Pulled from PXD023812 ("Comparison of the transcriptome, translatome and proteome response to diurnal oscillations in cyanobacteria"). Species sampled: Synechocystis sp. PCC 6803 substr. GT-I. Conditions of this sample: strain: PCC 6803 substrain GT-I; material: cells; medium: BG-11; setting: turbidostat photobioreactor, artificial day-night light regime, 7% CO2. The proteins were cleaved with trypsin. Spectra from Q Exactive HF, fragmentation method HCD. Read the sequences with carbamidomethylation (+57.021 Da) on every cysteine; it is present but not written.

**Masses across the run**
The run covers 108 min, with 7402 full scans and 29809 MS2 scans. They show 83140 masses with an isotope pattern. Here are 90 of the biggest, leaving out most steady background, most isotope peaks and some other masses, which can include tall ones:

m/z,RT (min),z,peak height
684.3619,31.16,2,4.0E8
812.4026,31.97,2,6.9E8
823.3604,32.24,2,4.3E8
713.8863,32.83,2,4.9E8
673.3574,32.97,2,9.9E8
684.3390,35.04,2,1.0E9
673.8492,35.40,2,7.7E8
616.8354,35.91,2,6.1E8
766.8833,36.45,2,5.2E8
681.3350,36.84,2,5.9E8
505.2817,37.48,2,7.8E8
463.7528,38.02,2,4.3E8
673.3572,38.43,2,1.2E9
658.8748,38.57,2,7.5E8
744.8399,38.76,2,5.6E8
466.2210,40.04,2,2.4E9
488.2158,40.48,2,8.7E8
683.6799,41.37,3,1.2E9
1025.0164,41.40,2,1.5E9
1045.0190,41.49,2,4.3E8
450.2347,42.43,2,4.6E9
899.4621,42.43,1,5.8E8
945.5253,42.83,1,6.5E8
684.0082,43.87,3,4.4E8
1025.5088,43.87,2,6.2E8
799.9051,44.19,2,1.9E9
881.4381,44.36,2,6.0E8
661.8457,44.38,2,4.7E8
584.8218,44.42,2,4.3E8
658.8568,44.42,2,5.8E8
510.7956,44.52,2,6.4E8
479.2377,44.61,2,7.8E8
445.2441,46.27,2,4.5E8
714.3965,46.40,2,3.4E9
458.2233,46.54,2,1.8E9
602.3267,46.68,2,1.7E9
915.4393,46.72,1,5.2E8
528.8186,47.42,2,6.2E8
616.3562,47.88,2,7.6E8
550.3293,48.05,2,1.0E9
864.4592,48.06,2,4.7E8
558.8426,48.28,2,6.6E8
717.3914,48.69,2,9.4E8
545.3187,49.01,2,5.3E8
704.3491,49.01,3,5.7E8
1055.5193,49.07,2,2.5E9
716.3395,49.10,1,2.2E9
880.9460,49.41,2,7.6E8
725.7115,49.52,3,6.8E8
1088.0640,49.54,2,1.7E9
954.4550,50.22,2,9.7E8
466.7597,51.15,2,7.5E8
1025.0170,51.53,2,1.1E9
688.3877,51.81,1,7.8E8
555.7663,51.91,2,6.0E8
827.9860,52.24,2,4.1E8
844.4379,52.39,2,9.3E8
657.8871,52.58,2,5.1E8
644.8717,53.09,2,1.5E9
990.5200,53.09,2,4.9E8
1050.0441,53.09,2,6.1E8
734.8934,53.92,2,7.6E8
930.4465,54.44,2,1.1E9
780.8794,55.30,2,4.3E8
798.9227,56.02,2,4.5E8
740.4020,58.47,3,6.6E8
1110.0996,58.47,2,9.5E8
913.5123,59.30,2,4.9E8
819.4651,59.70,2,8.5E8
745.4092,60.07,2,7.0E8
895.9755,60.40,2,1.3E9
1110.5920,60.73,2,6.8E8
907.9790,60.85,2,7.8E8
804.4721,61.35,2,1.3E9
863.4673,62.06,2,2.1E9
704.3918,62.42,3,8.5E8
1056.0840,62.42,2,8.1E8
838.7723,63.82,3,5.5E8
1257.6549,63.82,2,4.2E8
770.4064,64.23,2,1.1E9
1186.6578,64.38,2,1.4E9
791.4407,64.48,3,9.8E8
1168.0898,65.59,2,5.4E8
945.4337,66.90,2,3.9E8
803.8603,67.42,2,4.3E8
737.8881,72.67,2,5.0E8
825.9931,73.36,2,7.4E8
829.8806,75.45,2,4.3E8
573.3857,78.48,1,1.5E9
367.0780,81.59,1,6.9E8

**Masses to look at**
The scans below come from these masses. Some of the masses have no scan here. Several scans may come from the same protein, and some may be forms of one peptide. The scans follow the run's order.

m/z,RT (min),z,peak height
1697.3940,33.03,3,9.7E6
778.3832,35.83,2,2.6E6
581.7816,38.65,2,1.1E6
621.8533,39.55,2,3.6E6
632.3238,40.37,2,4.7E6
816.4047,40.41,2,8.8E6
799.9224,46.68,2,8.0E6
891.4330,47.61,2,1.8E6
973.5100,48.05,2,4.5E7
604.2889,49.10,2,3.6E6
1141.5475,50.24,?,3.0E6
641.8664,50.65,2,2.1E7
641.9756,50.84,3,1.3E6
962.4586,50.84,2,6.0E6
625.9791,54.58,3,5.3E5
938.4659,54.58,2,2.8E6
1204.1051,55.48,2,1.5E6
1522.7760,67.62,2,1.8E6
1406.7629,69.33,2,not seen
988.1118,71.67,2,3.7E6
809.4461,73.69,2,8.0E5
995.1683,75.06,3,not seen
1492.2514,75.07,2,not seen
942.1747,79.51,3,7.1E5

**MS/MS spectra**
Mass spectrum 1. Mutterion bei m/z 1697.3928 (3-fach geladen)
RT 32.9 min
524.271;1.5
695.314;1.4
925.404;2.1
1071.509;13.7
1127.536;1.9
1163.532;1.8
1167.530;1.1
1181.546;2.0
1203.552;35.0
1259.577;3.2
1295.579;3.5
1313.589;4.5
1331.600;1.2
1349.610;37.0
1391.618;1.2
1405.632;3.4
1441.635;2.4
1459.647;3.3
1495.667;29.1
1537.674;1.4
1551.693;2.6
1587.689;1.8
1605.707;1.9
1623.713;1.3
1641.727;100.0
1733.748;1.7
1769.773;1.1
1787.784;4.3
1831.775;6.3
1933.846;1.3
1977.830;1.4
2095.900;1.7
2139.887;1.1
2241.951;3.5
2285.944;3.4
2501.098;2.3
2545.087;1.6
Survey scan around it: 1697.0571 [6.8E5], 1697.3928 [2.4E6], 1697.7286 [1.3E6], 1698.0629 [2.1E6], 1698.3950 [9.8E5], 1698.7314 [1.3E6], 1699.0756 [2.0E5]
What each peak is: no ion series assigned
Suggested sequence: unknown

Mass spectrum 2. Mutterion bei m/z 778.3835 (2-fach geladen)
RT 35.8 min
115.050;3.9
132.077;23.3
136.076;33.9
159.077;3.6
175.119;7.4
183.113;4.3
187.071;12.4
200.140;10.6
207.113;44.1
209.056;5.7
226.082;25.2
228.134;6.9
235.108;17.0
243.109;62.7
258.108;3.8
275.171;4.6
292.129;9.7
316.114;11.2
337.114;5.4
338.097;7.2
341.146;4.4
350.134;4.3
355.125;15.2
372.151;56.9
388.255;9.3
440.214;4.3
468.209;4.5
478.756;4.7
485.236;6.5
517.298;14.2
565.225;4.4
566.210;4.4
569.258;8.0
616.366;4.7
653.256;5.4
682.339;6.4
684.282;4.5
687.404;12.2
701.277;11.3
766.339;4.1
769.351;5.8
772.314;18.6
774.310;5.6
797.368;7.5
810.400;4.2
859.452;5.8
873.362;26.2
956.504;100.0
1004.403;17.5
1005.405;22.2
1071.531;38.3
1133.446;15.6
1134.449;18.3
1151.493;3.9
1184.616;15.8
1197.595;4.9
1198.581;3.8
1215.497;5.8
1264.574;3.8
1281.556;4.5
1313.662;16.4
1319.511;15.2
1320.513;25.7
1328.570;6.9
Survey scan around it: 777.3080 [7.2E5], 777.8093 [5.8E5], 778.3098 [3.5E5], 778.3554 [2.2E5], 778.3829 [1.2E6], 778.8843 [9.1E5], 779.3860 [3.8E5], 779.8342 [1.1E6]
What each peak is: 275.171 = y2, 388.255 = y3, 517.298 = y4, 616.366 = y5, 687.404 = y6, 859.452 = y8, 956.504 = y9, 478.756 = y9++, 1071.531 = y10, 1184.616 = y11, 1313.662 = y12, 243.109 = b2, 372.151 = b3, 485.236 = b4, 226.082 = b2-NH3, 355.125 = b3-NH3, 468.209 = b4-NH3, 1151.493 = b11-NH3, 1264.574 = b12-NH3, 159.077 = int DA-CO, 187.071 = int DA, 258.108 = int QE, 341.146 = int PGDA, 440.214 = int PGDAV, 569.258 = int PGDAVE
Suggested sequence: NQEIDPGDAVELQK - 99%
Protein: ATP-dependent Clp protease ATP-binding subunit ClpX (clpX, Q55510)
Likely also present: QVLGNDYIM[Oxidation]DSER, 2+, precursor 778.36. Ions: 175.119 = y1, 228.134 = b2, 653.256 = y5, 766.339 = y6, 1215.497 = y10, 1328.570 = y11

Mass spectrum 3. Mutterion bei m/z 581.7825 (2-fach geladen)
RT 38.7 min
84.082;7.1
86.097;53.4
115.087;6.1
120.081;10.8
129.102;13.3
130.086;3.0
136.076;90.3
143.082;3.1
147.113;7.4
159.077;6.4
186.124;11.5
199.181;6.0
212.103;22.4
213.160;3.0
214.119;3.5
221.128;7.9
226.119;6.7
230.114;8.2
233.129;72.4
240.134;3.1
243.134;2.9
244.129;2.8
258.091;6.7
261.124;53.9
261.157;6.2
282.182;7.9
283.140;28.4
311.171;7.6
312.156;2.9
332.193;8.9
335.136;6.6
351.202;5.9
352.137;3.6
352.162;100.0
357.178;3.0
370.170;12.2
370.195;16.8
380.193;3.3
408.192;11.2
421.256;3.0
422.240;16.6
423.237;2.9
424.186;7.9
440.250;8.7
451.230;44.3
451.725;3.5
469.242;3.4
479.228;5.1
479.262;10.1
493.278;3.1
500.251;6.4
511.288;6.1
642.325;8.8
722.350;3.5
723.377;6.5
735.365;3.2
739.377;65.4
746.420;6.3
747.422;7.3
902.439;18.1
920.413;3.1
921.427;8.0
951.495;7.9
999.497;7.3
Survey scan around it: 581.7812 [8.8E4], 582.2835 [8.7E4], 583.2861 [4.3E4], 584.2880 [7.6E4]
What each peak is: 147.113 = y1, 261.157 = y2, 332.193 = y3, 479.262 = y4, 240.134 = y4++, 642.325 = y5, 739.377 = y6, 370.195 = y6++, 902.439 = y7, 451.725 = y7++, 999.497 = y8, 500.251 = y8++, 261.124 = b2, 424.186 = b3, 129.102 = y1-H2O, 130.086 = y1-NH3, 244.129 = y2-NH3, 722.350 = y6-NH3, 233.129 = a2, 408.192 = int PYF, 479.228 = int PYFA, 84.082 = Imm-K-NH3, 120.081 = Imm-F, 136.076 = Imm-Y
Suggested sequence: YPYPYFANK - 99%
Protein: Sll1387 protein (sll1387, P74150)

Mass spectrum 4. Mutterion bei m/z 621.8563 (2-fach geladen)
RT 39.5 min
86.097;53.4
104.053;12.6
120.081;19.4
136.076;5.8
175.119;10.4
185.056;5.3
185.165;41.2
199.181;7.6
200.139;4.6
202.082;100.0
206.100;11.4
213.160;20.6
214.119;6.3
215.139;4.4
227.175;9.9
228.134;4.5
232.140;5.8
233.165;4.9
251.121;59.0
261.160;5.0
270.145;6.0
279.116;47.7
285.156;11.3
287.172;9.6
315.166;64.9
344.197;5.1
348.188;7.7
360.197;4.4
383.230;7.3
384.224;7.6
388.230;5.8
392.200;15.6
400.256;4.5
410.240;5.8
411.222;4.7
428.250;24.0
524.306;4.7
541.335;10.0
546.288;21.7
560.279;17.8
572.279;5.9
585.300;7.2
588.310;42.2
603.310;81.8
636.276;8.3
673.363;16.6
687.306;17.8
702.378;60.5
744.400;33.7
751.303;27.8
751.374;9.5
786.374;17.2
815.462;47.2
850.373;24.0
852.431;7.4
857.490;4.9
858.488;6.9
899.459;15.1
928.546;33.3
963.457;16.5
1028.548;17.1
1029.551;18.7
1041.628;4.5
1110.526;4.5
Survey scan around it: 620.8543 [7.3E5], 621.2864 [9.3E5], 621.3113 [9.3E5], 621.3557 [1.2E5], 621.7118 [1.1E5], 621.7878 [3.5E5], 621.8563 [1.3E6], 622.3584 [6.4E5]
What each peak is: 348.188 = y4, 546.288 = y6, 603.310 = y7, 702.378 = y8, 815.462 = y9, 928.546 = y10, 1041.628 = y11, 202.082 = b2, 315.166 = b3, 428.250 = b4, 541.335 = b5, 585.300 = y7-H2O, 185.056 = b2-NH3, 410.240 = b4-H2O, 411.222 = b4-NH3, 524.306 = b5-NH3, 287.172 = a3, 400.256 = a4, 185.165 = int LV-CO, 199.181 = int IL-CO, 200.139 = int NI-CO, 213.160 = int LV, 227.175 = int IL, 228.134 = int NI, 86.097 = Imm-L/I
Suggested sequence: SNILLVGPTGSGK - 99%
Protein: ATP-dependent Clp protease ATP-binding subunit ClpX (clpX, Q55510)

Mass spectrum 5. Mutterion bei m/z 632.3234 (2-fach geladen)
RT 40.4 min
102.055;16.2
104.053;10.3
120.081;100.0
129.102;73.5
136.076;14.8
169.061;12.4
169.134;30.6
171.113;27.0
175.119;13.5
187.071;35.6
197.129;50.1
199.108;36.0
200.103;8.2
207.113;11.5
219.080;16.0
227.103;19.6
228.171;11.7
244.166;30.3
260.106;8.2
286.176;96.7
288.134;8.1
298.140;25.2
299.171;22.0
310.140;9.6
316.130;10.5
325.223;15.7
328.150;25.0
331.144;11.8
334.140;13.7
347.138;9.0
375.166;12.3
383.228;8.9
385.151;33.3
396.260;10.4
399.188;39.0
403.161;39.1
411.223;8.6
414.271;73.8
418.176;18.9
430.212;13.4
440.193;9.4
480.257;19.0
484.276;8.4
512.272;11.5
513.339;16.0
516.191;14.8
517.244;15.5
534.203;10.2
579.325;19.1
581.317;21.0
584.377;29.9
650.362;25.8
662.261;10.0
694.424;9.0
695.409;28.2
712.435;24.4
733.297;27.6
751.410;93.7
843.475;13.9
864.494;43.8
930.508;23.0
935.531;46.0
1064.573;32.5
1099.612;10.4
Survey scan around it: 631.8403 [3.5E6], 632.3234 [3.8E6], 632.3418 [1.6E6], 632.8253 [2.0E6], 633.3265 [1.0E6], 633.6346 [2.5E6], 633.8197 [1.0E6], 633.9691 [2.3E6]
What each peak is: 286.176 = y3, 414.271 = y4, 513.339 = y5, 584.377 = y6, 712.435 = y7, 843.475 = y8, 930.508 = y9, 187.071 = b2, 334.140 = b3, 171.113 = y2-H2O, 396.260 = y4-H2O, 695.409 = y7-NH3, 169.061 = b2-H2O, 316.130 = b3-H2O, 403.161 = b4-H2O, 534.203 = b5-H2O, 662.261 = b6-H2O, 733.297 = b7-H2O, 102.055 = a1, 299.171 = int QAV, 325.223 = int VKP, 331.144 = int MQA, 347.138 = int SMQ, 418.176 = int SMQA, 430.212 = int MQAV, 104.053 = Imm-M, 120.081 = Imm-F
Suggested sequence: EGFSMQAVKPVA - 99%
Protein: Peptide deformylase (def, P73441)
Likely also present: TPEAITAVGTFR, 2+, precursor 631.84. Ions: 175.119 = y1, 199.108 = b2, 328.150 = b3, 399.188 = b4, 480.257 = y4, 512.272 = b5, 579.325 = y5, 650.362 = y6, 751.410 = y7, 864.494 = y8, 935.531 = y9, 1064.573 = y10

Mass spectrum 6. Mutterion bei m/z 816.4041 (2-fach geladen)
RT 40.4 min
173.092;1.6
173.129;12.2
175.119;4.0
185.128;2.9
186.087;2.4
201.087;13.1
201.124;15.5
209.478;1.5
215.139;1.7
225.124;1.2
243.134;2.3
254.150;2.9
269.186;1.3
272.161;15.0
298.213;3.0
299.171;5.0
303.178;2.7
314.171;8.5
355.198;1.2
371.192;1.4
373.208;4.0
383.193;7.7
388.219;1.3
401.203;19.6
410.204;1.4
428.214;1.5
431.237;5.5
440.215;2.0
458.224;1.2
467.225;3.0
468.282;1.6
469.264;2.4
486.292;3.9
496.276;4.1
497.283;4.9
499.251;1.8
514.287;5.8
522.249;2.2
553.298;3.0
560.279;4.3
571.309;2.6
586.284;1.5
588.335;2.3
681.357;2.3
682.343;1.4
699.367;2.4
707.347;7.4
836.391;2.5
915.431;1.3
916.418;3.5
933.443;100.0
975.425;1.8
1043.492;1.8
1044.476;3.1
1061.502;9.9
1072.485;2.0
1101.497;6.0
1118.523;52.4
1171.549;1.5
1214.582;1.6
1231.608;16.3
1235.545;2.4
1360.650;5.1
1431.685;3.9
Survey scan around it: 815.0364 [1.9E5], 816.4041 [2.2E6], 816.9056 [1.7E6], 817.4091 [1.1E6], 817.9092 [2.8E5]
What each peak is: 175.119 = y1, 303.178 = y2, 431.237 = y3, 560.279 = y4, 707.347 = y5, 836.391 = y6, 933.443 = y7, 467.225 = y7++, 1061.502 = y8, 1118.523 = y9, 1231.608 = y10, 1360.650 = y11, 1431.685 = y12, 201.124 = b2, 272.161 = b3, 401.203 = b4, 514.287 = b5, 571.309 = b6, 699.367 = b7, 915.431 = y7-H2O, 916.418 = y7-NH3, 458.224 = y7-H2O++, 1043.492 = y8-H2O, 1044.476 = y8-NH3, 522.249 = y8-H2O++, 1101.497 = y9-NH3, 1214.582 = y10-NH3, 254.150 = b3-H2O, 383.193 = b4-H2O, 496.276 = b5-H2O, 553.298 = b6-H2O, 681.357 = b7-H2O, 682.343 = b7-NH3, 173.129 = a2, 373.208 = a4, 486.292 = a5, 173.092 = int AE-CO, 185.128 = int LA, 186.087 = int GQ, 201.087 = int AE, 215.139 = int EL-CO, 225.124 = int EL-H2O, 243.134 = int EL, 299.171 = int LGQ, 314.171 = int LAE, 371.192 = int AELG, 428.214 = int ELGQ
Suggested sequence: SLAELGQPEFEQQR - 99%
Protein: Phycocyanobilin:ferredoxin oxidoreductase (pcyA, Q55891)

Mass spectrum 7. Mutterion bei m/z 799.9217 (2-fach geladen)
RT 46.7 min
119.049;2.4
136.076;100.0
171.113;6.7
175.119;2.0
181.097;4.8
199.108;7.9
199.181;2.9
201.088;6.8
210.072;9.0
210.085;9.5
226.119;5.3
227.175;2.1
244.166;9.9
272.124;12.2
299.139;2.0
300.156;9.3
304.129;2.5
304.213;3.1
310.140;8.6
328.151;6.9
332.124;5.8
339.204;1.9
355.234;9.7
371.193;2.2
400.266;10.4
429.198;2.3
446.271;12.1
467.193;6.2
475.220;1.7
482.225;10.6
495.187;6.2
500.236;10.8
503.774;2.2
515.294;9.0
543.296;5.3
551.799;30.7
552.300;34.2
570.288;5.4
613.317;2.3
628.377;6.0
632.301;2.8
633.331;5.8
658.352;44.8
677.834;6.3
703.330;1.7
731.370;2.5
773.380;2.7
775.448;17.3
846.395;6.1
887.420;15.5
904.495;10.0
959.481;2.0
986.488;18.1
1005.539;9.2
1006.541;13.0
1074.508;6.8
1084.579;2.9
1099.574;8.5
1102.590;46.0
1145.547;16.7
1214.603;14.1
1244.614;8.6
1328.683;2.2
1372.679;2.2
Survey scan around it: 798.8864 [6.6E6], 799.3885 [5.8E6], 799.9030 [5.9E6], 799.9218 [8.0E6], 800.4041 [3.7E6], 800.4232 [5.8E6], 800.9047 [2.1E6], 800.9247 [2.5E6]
What each peak is: 175.119 = y1, 632.301 = y5, 731.370 = y6, 846.395 = y7, 959.481 = y8, 1074.508 = y9, 1145.547 = y10, 1244.614 = y11, 1372.679 = y12, 227.175 = b2, 355.234 = b3, 677.834 = y12-H2O++, 199.181 = a2
Suggested sequence: LLQVADLDVEEAQR - 90%
Protein: ATP-dependent Clp protease ATP-binding subunit ClpX (clpX, Q55510)

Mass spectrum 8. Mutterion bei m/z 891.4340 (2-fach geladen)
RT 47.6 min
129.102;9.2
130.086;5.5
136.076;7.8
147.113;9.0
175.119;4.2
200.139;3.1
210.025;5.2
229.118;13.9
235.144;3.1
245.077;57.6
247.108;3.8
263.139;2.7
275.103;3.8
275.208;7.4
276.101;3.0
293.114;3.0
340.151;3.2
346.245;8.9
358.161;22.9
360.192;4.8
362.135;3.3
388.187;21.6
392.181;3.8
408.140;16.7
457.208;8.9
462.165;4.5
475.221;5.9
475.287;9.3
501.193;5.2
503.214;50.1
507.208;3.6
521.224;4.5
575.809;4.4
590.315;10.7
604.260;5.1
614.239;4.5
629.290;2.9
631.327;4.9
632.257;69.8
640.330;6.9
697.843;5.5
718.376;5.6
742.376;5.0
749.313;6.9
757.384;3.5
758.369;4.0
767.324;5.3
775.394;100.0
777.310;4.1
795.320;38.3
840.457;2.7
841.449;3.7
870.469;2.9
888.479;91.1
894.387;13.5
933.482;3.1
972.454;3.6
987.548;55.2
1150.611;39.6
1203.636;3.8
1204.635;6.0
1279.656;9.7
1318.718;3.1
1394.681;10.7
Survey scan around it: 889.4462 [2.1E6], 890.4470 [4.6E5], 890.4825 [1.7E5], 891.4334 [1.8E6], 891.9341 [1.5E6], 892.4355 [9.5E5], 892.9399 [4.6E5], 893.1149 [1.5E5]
What each peak is: 147.113 = y1, 275.208 = y2, 346.245 = y3, 475.287 = y4, 590.315 = y5, 718.376 = y6, 775.394 = y7, 888.479 = y8, 987.548 = y9, 1150.611 = y10, 575.809 = y10++, 1279.656 = y11, 640.330 = y11++, 1394.681 = y12, 697.843 = y12++, 275.103 = b2, 388.187 = b3, 503.214 = b4, 632.257 = b5, 795.320 = b6, 894.387 = b7, 129.102 = y1-H2O, 130.086 = y1-NH3, 757.384 = y7-H2O, 758.369 = y7-NH3, 870.469 = y8-H2O, 631.327 = y11-H2O++, 777.310 = b6-H2O, 247.108 = a2, 360.192 = a3, 475.221 = a4, 604.260 = a5, 767.324 = a6, 200.139 = int AK, 229.118 = int LD, 235.144 = int YV-CO, 245.077 = int DE, 263.139 = int YV, 293.114 = int EY, 340.151 = int LDE-H2O, 358.161 = int LDE, 392.181 = int YLD, 408.140 = int DEY, 507.208 = int DEYV, 521.224 = int YLDE, 136.076 = Imm-Y
Suggested sequence: [Gln->pyro-Glu]-QYLDEYVIGQDEAKK - 99%
Protein: ATP-dependent Clp protease ATP-binding subunit ClpX (clpX, Q55510)

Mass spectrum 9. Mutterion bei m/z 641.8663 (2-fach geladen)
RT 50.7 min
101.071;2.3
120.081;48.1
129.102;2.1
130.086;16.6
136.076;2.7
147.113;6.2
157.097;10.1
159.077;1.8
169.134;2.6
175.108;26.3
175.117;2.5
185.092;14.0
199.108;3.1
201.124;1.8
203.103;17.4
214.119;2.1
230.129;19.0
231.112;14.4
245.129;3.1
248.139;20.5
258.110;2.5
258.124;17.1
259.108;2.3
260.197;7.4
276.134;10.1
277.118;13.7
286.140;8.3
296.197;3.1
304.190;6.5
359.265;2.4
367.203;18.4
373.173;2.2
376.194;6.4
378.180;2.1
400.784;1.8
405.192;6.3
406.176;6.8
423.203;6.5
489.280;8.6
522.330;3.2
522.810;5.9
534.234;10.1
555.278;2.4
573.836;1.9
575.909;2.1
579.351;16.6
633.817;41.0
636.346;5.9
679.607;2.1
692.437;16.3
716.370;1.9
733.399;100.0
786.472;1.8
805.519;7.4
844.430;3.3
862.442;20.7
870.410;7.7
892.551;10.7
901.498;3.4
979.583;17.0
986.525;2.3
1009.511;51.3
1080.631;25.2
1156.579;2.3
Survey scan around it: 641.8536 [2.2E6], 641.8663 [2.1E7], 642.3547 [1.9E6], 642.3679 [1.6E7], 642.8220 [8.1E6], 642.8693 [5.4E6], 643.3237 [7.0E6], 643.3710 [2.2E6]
What each peak is: 147.113 = y1, 260.197 = y2, 359.265 = y3, 522.330 = y4, 579.351 = y5, 692.437 = y6, 805.519 = y7, 892.551 = y8, 979.583 = y9, 1080.631 = y10, 203.103 = b2, 129.102 = y1-H2O, 130.086 = y1-NH3, 185.092 = b2-H2O, 286.140 = b3-H2O, 373.173 = b4-H2O, 175.108 = a2, 136.076 = Imm-Y
Suggested sequence: TTTSSLIGYVLK - 99%
Protein: UDP-N-acetylmuramate--L-alanine ligase (murC, P74528)
Likely also present: QFFEPFINSR, 2+, precursor 642.82. Ions: 276.134 = b2, 376.194 = y3, 423.203 = b3, 489.280 = y4, 636.346 = y5, 733.399 = y6, 862.442 = y7, 1009.511 = y8, 1156.579 = y9

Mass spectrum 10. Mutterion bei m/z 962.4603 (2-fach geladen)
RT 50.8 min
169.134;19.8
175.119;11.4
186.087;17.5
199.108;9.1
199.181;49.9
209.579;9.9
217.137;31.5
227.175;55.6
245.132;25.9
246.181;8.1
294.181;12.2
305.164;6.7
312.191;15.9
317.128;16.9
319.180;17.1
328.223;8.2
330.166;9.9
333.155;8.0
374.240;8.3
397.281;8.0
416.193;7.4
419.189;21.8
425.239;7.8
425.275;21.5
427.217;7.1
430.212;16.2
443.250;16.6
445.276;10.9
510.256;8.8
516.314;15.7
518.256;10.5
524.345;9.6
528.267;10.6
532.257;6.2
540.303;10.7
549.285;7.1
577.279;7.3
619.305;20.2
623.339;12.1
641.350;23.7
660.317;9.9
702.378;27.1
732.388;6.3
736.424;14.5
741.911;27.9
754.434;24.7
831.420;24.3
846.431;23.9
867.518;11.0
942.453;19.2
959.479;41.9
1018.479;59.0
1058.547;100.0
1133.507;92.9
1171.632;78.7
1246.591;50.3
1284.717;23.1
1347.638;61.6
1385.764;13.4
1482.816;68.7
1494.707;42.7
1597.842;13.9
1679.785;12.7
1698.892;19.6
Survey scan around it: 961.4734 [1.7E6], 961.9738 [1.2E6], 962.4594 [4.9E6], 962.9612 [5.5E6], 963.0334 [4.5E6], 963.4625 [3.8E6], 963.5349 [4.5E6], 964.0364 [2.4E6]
What each peak is: 175.119 = y1, 419.189 = y3, 518.256 = y4, 619.305 = y5, 732.388 = y6, 846.431 = y7, 1018.479 = y9, 1133.507 = y10, 1246.591 = y11, 1347.638 = y12, 1494.707 = y13, 1679.785 = y15, 245.132 = b2, 430.212 = b4, 577.279 = b5, 660.317 = b6-H2O, 217.137 = a2, 549.285 = a5, 317.128 = int MGQ, 330.166 = int TID, 333.155 = int GQF
Suggested sequence: LMGQFTIDGDNLTVDER - 99%
Protein: Slr0841 protein (slr0841, Q55426)
Likely also present: ILTDPTLIVQEGEAAQVK, 2+, precursor 963.03. Ions: 227.175 = b2, 246.181 = y2, 328.223 = b3, 374.240 = y3, 443.250 = b4, 445.276 = y4, 516.314 = y5, 540.303 = b5, 641.350 = b6, 702.378 = y7, 754.434 = b7, 831.420 = y8, 867.518 = b8, 959.479 = y9, 1058.547 = y10, 1171.632 = y11, 1284.717 = y12, 1385.764 = y13, 1482.816 = y14, 1597.842 = y15, 1698.892 = y16

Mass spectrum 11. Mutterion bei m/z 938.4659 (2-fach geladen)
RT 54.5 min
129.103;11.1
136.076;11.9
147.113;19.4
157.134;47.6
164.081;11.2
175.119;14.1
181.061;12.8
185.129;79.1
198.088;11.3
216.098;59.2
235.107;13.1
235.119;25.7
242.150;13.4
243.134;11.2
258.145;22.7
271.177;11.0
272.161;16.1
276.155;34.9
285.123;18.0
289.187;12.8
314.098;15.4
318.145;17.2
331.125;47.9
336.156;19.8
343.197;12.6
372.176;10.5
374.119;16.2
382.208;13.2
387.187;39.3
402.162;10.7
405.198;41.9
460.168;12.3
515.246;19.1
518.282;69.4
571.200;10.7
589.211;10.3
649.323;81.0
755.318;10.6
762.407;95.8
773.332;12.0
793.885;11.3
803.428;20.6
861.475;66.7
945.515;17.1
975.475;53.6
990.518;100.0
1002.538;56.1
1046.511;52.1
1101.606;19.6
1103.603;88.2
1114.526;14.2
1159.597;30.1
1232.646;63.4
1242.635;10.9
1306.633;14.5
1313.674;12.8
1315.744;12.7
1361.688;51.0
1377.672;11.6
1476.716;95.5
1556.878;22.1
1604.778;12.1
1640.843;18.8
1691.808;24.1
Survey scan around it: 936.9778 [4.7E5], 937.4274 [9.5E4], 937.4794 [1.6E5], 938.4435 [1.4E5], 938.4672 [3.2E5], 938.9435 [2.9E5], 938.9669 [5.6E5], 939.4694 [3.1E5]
What each peak is: 147.113 = y1, 276.155 = y2, 405.198 = y3, 518.282 = y4, 649.323 = y5, 762.407 = y6, 861.475 = y7, 990.518 = y8, 1103.603 = y9, 1232.646 = y10, 1361.688 = y11, 1476.716 = y12, 1604.778 = y13, 1691.808 = y14, 185.129 = b2, 272.161 = b3, 515.246 = b5, 773.332 = b7, 1114.526 = b10, 129.103 = y1-H2O, 258.145 = y2-H2O, 387.187 = y3-H2O, 793.885 = y13-H2O++, 382.208 = b4-H2O, 755.318 = b7-H2O, 157.134 = a2, 198.088 = int SQ-H2O, 216.098 = int SQ, 243.134 = int EL, 331.125 = int SQD, 372.176 = int EEL, 374.119 = int DEE, 402.162 = int ASQD, 460.168 = int SQDE
Suggested sequence: LASQDEELEVLMLEEK - 99%
Protein: Circadian clock protein KaiC2 (kaiC2, P73860)

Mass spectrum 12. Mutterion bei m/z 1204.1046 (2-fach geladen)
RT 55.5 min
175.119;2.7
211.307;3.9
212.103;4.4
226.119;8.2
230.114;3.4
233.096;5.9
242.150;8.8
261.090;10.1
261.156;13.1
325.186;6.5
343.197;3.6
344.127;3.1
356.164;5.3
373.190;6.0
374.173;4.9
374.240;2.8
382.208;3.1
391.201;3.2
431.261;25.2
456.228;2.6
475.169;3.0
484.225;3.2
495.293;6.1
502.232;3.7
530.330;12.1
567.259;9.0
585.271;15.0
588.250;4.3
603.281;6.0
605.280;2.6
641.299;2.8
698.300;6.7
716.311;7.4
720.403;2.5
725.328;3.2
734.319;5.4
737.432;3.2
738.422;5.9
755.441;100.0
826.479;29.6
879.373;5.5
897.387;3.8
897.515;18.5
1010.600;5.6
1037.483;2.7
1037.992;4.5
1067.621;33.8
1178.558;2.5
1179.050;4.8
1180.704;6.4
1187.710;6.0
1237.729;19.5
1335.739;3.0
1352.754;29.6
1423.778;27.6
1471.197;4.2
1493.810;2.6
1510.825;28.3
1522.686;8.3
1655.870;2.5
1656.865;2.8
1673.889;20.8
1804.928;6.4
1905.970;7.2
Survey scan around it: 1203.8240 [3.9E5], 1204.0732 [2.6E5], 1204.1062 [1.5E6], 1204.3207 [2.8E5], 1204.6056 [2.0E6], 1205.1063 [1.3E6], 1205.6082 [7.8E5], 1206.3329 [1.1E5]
What each peak is: 261.156 = y2, 374.240 = y3, 431.261 = y4, 530.330 = y5, 755.441 = y7, 826.479 = y8, 897.515 = y9, 1010.600 = y10, 1067.621 = y11, 1180.704 = y12, 1237.729 = y13, 1352.754 = y14, 1510.825 = y16, 1673.889 = y17, 1804.928 = y18, 1905.970 = y19, 261.090 = b2, 374.173 = b3, 502.232 = b4, 603.281 = b5, 734.319 = b6, 897.387 = b7, 1335.739 = y14-NH3, 1493.810 = y16-NH3, 1655.870 = y17-H2O, 1656.865 = y17-NH3, 356.164 = b3-H2O, 484.225 = b4-H2O, 585.271 = b5-H2O, 716.311 = b6-H2O, 879.373 = b7-H2O, 233.096 = a2, 212.103 = int QT-H2O, 226.119 = int PQ, 230.114 = int QT, 242.150 = int LQ, 325.186 = int PQV, 343.197 = int LQT, 373.190 = int MLQ, 382.208 = int PQVG, 495.293 = int PQVGI
Suggested sequence: EMLQTMYSAN[Deamidated]GIGLAAPQVGINK - 99%
Protein: Peptide deformylase (def, P73441)

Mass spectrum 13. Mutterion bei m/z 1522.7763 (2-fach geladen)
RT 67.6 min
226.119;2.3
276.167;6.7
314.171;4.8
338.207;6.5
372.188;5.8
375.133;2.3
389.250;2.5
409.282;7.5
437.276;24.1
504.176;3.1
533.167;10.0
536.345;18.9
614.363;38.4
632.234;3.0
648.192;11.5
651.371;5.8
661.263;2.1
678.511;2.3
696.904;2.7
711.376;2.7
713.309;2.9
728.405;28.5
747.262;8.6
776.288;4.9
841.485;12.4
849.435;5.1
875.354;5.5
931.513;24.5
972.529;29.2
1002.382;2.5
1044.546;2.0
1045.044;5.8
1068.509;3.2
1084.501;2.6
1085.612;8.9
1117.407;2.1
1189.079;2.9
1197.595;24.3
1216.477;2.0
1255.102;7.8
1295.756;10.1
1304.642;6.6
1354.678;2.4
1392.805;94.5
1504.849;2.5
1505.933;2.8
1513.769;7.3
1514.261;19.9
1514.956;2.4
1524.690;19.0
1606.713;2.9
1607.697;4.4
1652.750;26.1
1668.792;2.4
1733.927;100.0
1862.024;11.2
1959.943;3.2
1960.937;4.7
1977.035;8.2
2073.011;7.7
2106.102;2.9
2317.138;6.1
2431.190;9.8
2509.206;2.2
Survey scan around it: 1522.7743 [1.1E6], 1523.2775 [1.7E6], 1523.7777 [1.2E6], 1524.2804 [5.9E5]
What each peak is: 276.167 = y2, 389.250 = y3, 614.363 = y5, 728.405 = y6, 841.485 = y7, 972.529 = y8, 1085.612 = y9, 1295.756 = y11, 1392.805 = y12, 1733.927 = y15, 1862.024 = y16, 931.513 = y16++, 1977.035 = y17, 1197.595 = y20++, 2509.206 = y21, 1255.102 = y21++, 1304.642 = y22++, 338.207 = b3, 437.276 = b4, 536.345 = b5, 651.371 = b6, 1068.509 = b9, 1652.750 = b14, 1959.943 = b17, 2073.011 = b18, 2317.138 = b20, 2431.190 = b21, 711.376 = y6-NH3, 1044.546 = y18-NH3++, 1189.079 = y20-NH3++, 409.282 = a4, 1513.769 = parent-H2O++, 1514.261 = parent-NH3++, 226.119 = int PQ, 314.171 = int VVD, 372.188 = int QDK, 375.133 = int VDC, 504.176 = int VDCE, 533.167 = int DCEQ, 1960.937 = b17 isotope
Suggested sequence: [Gln->pyro-Glu]-QLLVVDCEQDKPDEPPLIMINPQITR - 99%
Protein: Peptide deformylase (def, P73441)

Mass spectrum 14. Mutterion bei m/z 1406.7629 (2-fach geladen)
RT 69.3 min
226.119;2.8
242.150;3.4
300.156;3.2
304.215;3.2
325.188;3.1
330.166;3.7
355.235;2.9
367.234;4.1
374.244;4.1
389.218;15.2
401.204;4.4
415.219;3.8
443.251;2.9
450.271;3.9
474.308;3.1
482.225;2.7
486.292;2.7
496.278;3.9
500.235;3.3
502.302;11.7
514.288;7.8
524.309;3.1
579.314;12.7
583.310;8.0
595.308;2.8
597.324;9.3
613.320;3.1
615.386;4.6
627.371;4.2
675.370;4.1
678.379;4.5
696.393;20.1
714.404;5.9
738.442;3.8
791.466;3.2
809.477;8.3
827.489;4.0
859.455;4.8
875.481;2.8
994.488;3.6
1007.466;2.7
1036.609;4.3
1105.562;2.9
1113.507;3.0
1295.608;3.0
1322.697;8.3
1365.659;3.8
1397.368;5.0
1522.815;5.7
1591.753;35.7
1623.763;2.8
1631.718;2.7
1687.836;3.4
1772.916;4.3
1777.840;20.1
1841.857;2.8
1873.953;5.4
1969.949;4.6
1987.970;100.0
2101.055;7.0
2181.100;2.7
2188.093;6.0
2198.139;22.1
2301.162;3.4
What each peak is: 524.309 = y4, 738.442 = y6, 1036.609 = y9, 1322.697 = y12, 1522.815 = y14, 1772.916 = y16, 1873.953 = y17, 2198.139 = y20, 389.218 = b3, 502.302 = b4, 615.386 = b5, 2181.100 = y20-NH3, 474.308 = a4, 325.188 = int PQV, 355.235 = int LQL
Suggested sequence: FLQLLPQVTSYSIGNDGQLTLTYLK - 90%
Protein: Slr0841 protein (slr0841, Q55426)
Likely also present: LATEVLSLPIWPEMETETVQTVAEK, 2+, precursor 1407.73. Ions: 415.219 = b4, 514.288 = b5, 627.371 = b6, 675.370 = y6, 714.404 = b7, 827.489 = b8, 875.481 = y8, 1365.659 = y12, 1591.753 = y14, 1777.840 = y15, 1987.970 = y17, 2101.055 = y18, 2188.093 = y19, 2301.162 = y20

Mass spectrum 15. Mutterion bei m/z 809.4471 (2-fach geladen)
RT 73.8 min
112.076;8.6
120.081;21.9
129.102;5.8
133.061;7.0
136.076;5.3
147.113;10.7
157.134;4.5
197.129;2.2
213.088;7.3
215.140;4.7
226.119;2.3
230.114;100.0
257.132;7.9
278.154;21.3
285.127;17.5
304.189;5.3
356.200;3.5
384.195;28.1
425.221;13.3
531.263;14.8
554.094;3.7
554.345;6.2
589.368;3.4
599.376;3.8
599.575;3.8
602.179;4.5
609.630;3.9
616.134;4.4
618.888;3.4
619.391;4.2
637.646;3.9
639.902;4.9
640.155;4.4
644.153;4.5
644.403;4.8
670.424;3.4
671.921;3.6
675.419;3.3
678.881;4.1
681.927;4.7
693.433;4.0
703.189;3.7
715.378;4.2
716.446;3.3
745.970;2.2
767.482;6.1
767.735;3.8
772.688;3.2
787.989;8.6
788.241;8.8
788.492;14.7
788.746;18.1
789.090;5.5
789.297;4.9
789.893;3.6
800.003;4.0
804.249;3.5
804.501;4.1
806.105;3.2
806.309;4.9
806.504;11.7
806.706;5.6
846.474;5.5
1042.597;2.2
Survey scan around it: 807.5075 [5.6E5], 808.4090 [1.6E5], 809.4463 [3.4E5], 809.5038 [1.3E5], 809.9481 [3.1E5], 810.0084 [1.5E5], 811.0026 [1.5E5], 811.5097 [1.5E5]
What each peak is: 133.061 = y1, 230.114 = y2, 846.474 = b8, 213.088 = y2-NH3, 715.378 = b7-H2O, 1042.597 = b10-H2O, 157.134 = a2, 120.081 = Imm-F
Suggested sequence: AISNLSFLLTLSQPN - 60%
Protein: Slr8022 protein (slr8022, Q6ZE70), if the peptide is right

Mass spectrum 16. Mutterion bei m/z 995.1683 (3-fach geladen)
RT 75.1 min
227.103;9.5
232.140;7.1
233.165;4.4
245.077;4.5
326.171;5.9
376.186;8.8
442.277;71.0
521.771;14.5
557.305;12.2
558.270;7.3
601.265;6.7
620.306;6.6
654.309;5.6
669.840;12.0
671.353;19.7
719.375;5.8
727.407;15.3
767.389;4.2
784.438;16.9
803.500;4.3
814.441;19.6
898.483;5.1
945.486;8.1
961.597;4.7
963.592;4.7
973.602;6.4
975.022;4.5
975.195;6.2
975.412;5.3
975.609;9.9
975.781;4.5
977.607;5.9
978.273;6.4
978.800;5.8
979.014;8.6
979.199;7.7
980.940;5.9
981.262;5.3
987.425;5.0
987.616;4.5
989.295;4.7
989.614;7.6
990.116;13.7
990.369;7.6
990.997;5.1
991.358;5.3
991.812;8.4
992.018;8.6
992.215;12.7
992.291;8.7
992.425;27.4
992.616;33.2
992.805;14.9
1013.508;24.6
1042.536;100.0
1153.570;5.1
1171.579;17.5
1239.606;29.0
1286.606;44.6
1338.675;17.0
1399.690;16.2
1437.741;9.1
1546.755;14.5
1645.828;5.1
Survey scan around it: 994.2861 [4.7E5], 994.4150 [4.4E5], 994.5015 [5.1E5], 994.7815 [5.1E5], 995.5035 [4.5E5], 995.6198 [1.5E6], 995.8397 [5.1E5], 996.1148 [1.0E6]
What each peak is: 232.140 = y2, 442.277 = y4, 557.305 = y5, 727.407 = y7, 814.441 = y8, 945.486 = y9, 1042.536 = y10, 521.771 = y10++, 1171.579 = y11, 1286.606 = y12, 1399.690 = y13, 1546.755 = y14, 1645.828 = y15, 558.270 = b6, 671.353 = b7, 784.438 = b8, 898.483 = b9, 1013.508 = b10, 1239.606 = b12, 1338.675 = b13, 1437.741 = b14, 1153.570 = y11-H2O, 227.103 = int PE, 245.077 = int DE, 326.171 = int PEV, 376.186 = int FLD, 601.265 = int PMSGLD
Suggested sequence: VGMAQALINDPEVVFLDEPMSGLDPLGR - 99%
Protein: Uncharacterized ABC transporter ATP-binding protein sll0415 (sll0415, P22040)

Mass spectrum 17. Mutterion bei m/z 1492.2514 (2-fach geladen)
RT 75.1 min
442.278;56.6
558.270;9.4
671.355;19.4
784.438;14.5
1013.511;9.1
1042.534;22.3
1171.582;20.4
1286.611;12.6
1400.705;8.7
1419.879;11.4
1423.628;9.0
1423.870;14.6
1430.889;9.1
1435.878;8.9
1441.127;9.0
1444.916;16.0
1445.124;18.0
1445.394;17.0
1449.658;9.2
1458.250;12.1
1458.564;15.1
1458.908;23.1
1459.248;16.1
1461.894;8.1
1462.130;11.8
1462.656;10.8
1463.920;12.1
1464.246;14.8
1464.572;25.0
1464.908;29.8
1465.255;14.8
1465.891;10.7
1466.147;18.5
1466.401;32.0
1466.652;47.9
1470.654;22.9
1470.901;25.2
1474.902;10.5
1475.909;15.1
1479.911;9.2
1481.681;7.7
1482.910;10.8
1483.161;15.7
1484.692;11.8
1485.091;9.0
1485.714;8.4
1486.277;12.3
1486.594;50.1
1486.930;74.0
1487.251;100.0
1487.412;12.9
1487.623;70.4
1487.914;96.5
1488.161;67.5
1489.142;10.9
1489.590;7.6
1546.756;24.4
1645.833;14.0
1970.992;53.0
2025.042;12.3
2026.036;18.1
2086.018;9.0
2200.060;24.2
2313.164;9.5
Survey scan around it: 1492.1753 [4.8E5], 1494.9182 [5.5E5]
The same neutral mass as scan 16, in a different charge state and at about the same time. The peaks in common include scan 16's b8, b10, y4, y10, y11, y12, y14 and y15.
What each peak is: 442.278 = y4, 1042.534 = y10, 1171.582 = y11, 1286.611 = y12, 1546.756 = y14, 1645.833 = y15, 1970.992 = y18, 2086.018 = y19, 2200.060 = y20, 2313.164 = y21, 558.270 = b6, 671.355 = b7, 784.438 = b8, 1013.511 = b10
Suggested sequence: VGMAQALINDPEVVFLDEPMSGLDPLGR - 90%
Protein: Uncharacterized ABC transporter ATP-binding protein sll0415 (sll0415, P22040)

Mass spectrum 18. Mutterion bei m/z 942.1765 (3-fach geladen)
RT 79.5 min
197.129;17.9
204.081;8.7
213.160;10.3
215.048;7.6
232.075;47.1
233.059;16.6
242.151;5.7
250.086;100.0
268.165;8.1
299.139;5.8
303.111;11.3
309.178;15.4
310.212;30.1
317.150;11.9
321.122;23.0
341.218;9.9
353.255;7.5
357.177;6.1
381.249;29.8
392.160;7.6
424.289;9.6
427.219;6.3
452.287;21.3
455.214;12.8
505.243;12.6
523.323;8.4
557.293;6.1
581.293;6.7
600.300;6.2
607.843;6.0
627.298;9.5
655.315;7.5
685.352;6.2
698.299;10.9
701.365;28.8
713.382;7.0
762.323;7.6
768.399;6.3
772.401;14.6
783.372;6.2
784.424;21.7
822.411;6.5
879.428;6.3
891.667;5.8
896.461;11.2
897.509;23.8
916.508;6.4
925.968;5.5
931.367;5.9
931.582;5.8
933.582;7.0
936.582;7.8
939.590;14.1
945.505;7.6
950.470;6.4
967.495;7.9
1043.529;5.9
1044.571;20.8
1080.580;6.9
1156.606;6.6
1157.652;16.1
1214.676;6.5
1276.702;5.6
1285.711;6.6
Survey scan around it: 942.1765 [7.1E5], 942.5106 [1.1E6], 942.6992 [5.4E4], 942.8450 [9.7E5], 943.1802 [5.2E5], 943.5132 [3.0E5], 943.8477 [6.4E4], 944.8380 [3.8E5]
What each peak is: 250.086 = y2, 321.122 = y3, 392.160 = y4, 505.243 = y5, 701.365 = y7, 772.401 = y8, 213.160 = b2, 341.218 = b3, 600.300 = b6, 713.382 = b7, 784.424 = b8, 897.509 = b9, 1044.571 = b10, 1157.652 = b11, 1214.676 = b12, 1285.711 = b13, 232.075 = y2-H2O, 303.111 = y3-H2O, 242.151 = int LGA, 268.165 = int APV, 310.212 = int PVL, 357.177 = int GDLA, 381.249 = int IAPV, 452.287 = int PVLAA
Suggested sequence: VLQSGDLALFLGAGNLNQQIAPVLAACA - 99%
Protein: UDP-N-acetylmuramate--L-alanine ligase (murC, P74528)

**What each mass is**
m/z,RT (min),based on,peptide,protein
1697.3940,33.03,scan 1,unknown,-
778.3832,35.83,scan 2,NQEIDPGDAVELQK,clpX
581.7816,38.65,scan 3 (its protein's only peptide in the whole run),YPYPYFANK,Sll1387 protein (P74150) (rests on one peptide)
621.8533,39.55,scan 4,SNILLVGPTGSGK,clpX
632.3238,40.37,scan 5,EGFSMQAVKPVA,def
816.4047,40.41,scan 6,SLAELGQPEFEQQR,pcyA
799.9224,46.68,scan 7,LLQVADLDVEEAQR,clpX
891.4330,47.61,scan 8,[Gln->pyro-Glu]-QYLDEYVIGQDEAKK,clpX
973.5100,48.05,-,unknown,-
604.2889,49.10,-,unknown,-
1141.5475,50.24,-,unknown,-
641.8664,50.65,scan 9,TTTSSLIGYVLK,murC
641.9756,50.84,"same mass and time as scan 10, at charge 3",LMGQFTIDGDNLTVDER,Slr0841 protein (Q55426)
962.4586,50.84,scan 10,LMGQFTIDGDNLTVDER,Slr0841 protein (Q55426)
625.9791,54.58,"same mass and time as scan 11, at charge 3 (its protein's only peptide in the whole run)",LASQDEELEVLMLEEK,kaiC2 (rests on one peptide)
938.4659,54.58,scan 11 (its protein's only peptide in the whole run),LASQDEELEVLMLEEK,kaiC2 (rests on one peptide)
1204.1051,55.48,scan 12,EMLQTMYSAN[Deamidated]GIGLAAPQVGINK,def
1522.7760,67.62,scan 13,[Gln->pyro-Glu]-QLLVVDCEQDKPDEPPLIMINPQITR,def
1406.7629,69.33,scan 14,FLQLLPQVTSYSIGNDGQLTLTYLK,Slr0841 protein (Q55426)
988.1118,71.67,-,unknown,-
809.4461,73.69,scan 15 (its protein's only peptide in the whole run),AISNLSFLLTLSQPN (uncertain),"Slr8022 protein (Q6ZE70), if the peptide is right (rests on one peptide)"
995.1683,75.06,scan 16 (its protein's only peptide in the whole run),VGMAQALINDPEVVFLDEPMSGLDPLGR,sll0415 (rests on one peptide)
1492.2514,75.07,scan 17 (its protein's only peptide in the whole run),VGMAQALINDPEVVFLDEPMSGLDPLGR,sll0415 (rests on one peptide)
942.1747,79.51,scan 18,VLQSGDLALFLGAGNLNQQIAPVLAACA,murC

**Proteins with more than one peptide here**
- Scans 2, 4, 7 and 8: 4 peptides of ATP-dependent Clp protease ATP-binding subunit ClpX (clpX, Q55510). These scans cover residues 88-102, 121-147 and 187-200 of its 445 residues.
- Scans 5, 12 and 13: 3 peptides of Peptide deformylase (def, P73441). These scans cover residues 47-95 and 176-187 of its 187 residues.
- Scans 9 and 18: 2 peptides of UDP-N-acetylmuramate--L-alanine ligase (murC, P74528). These scans cover residues 169-180 and 478-505 of its 505 residues.
- Scans 10 and 14: 2 peptides of Slr0841 protein (slr0841, Q55426). These scans cover residues 127-151 and 212-228 of its 291 residues.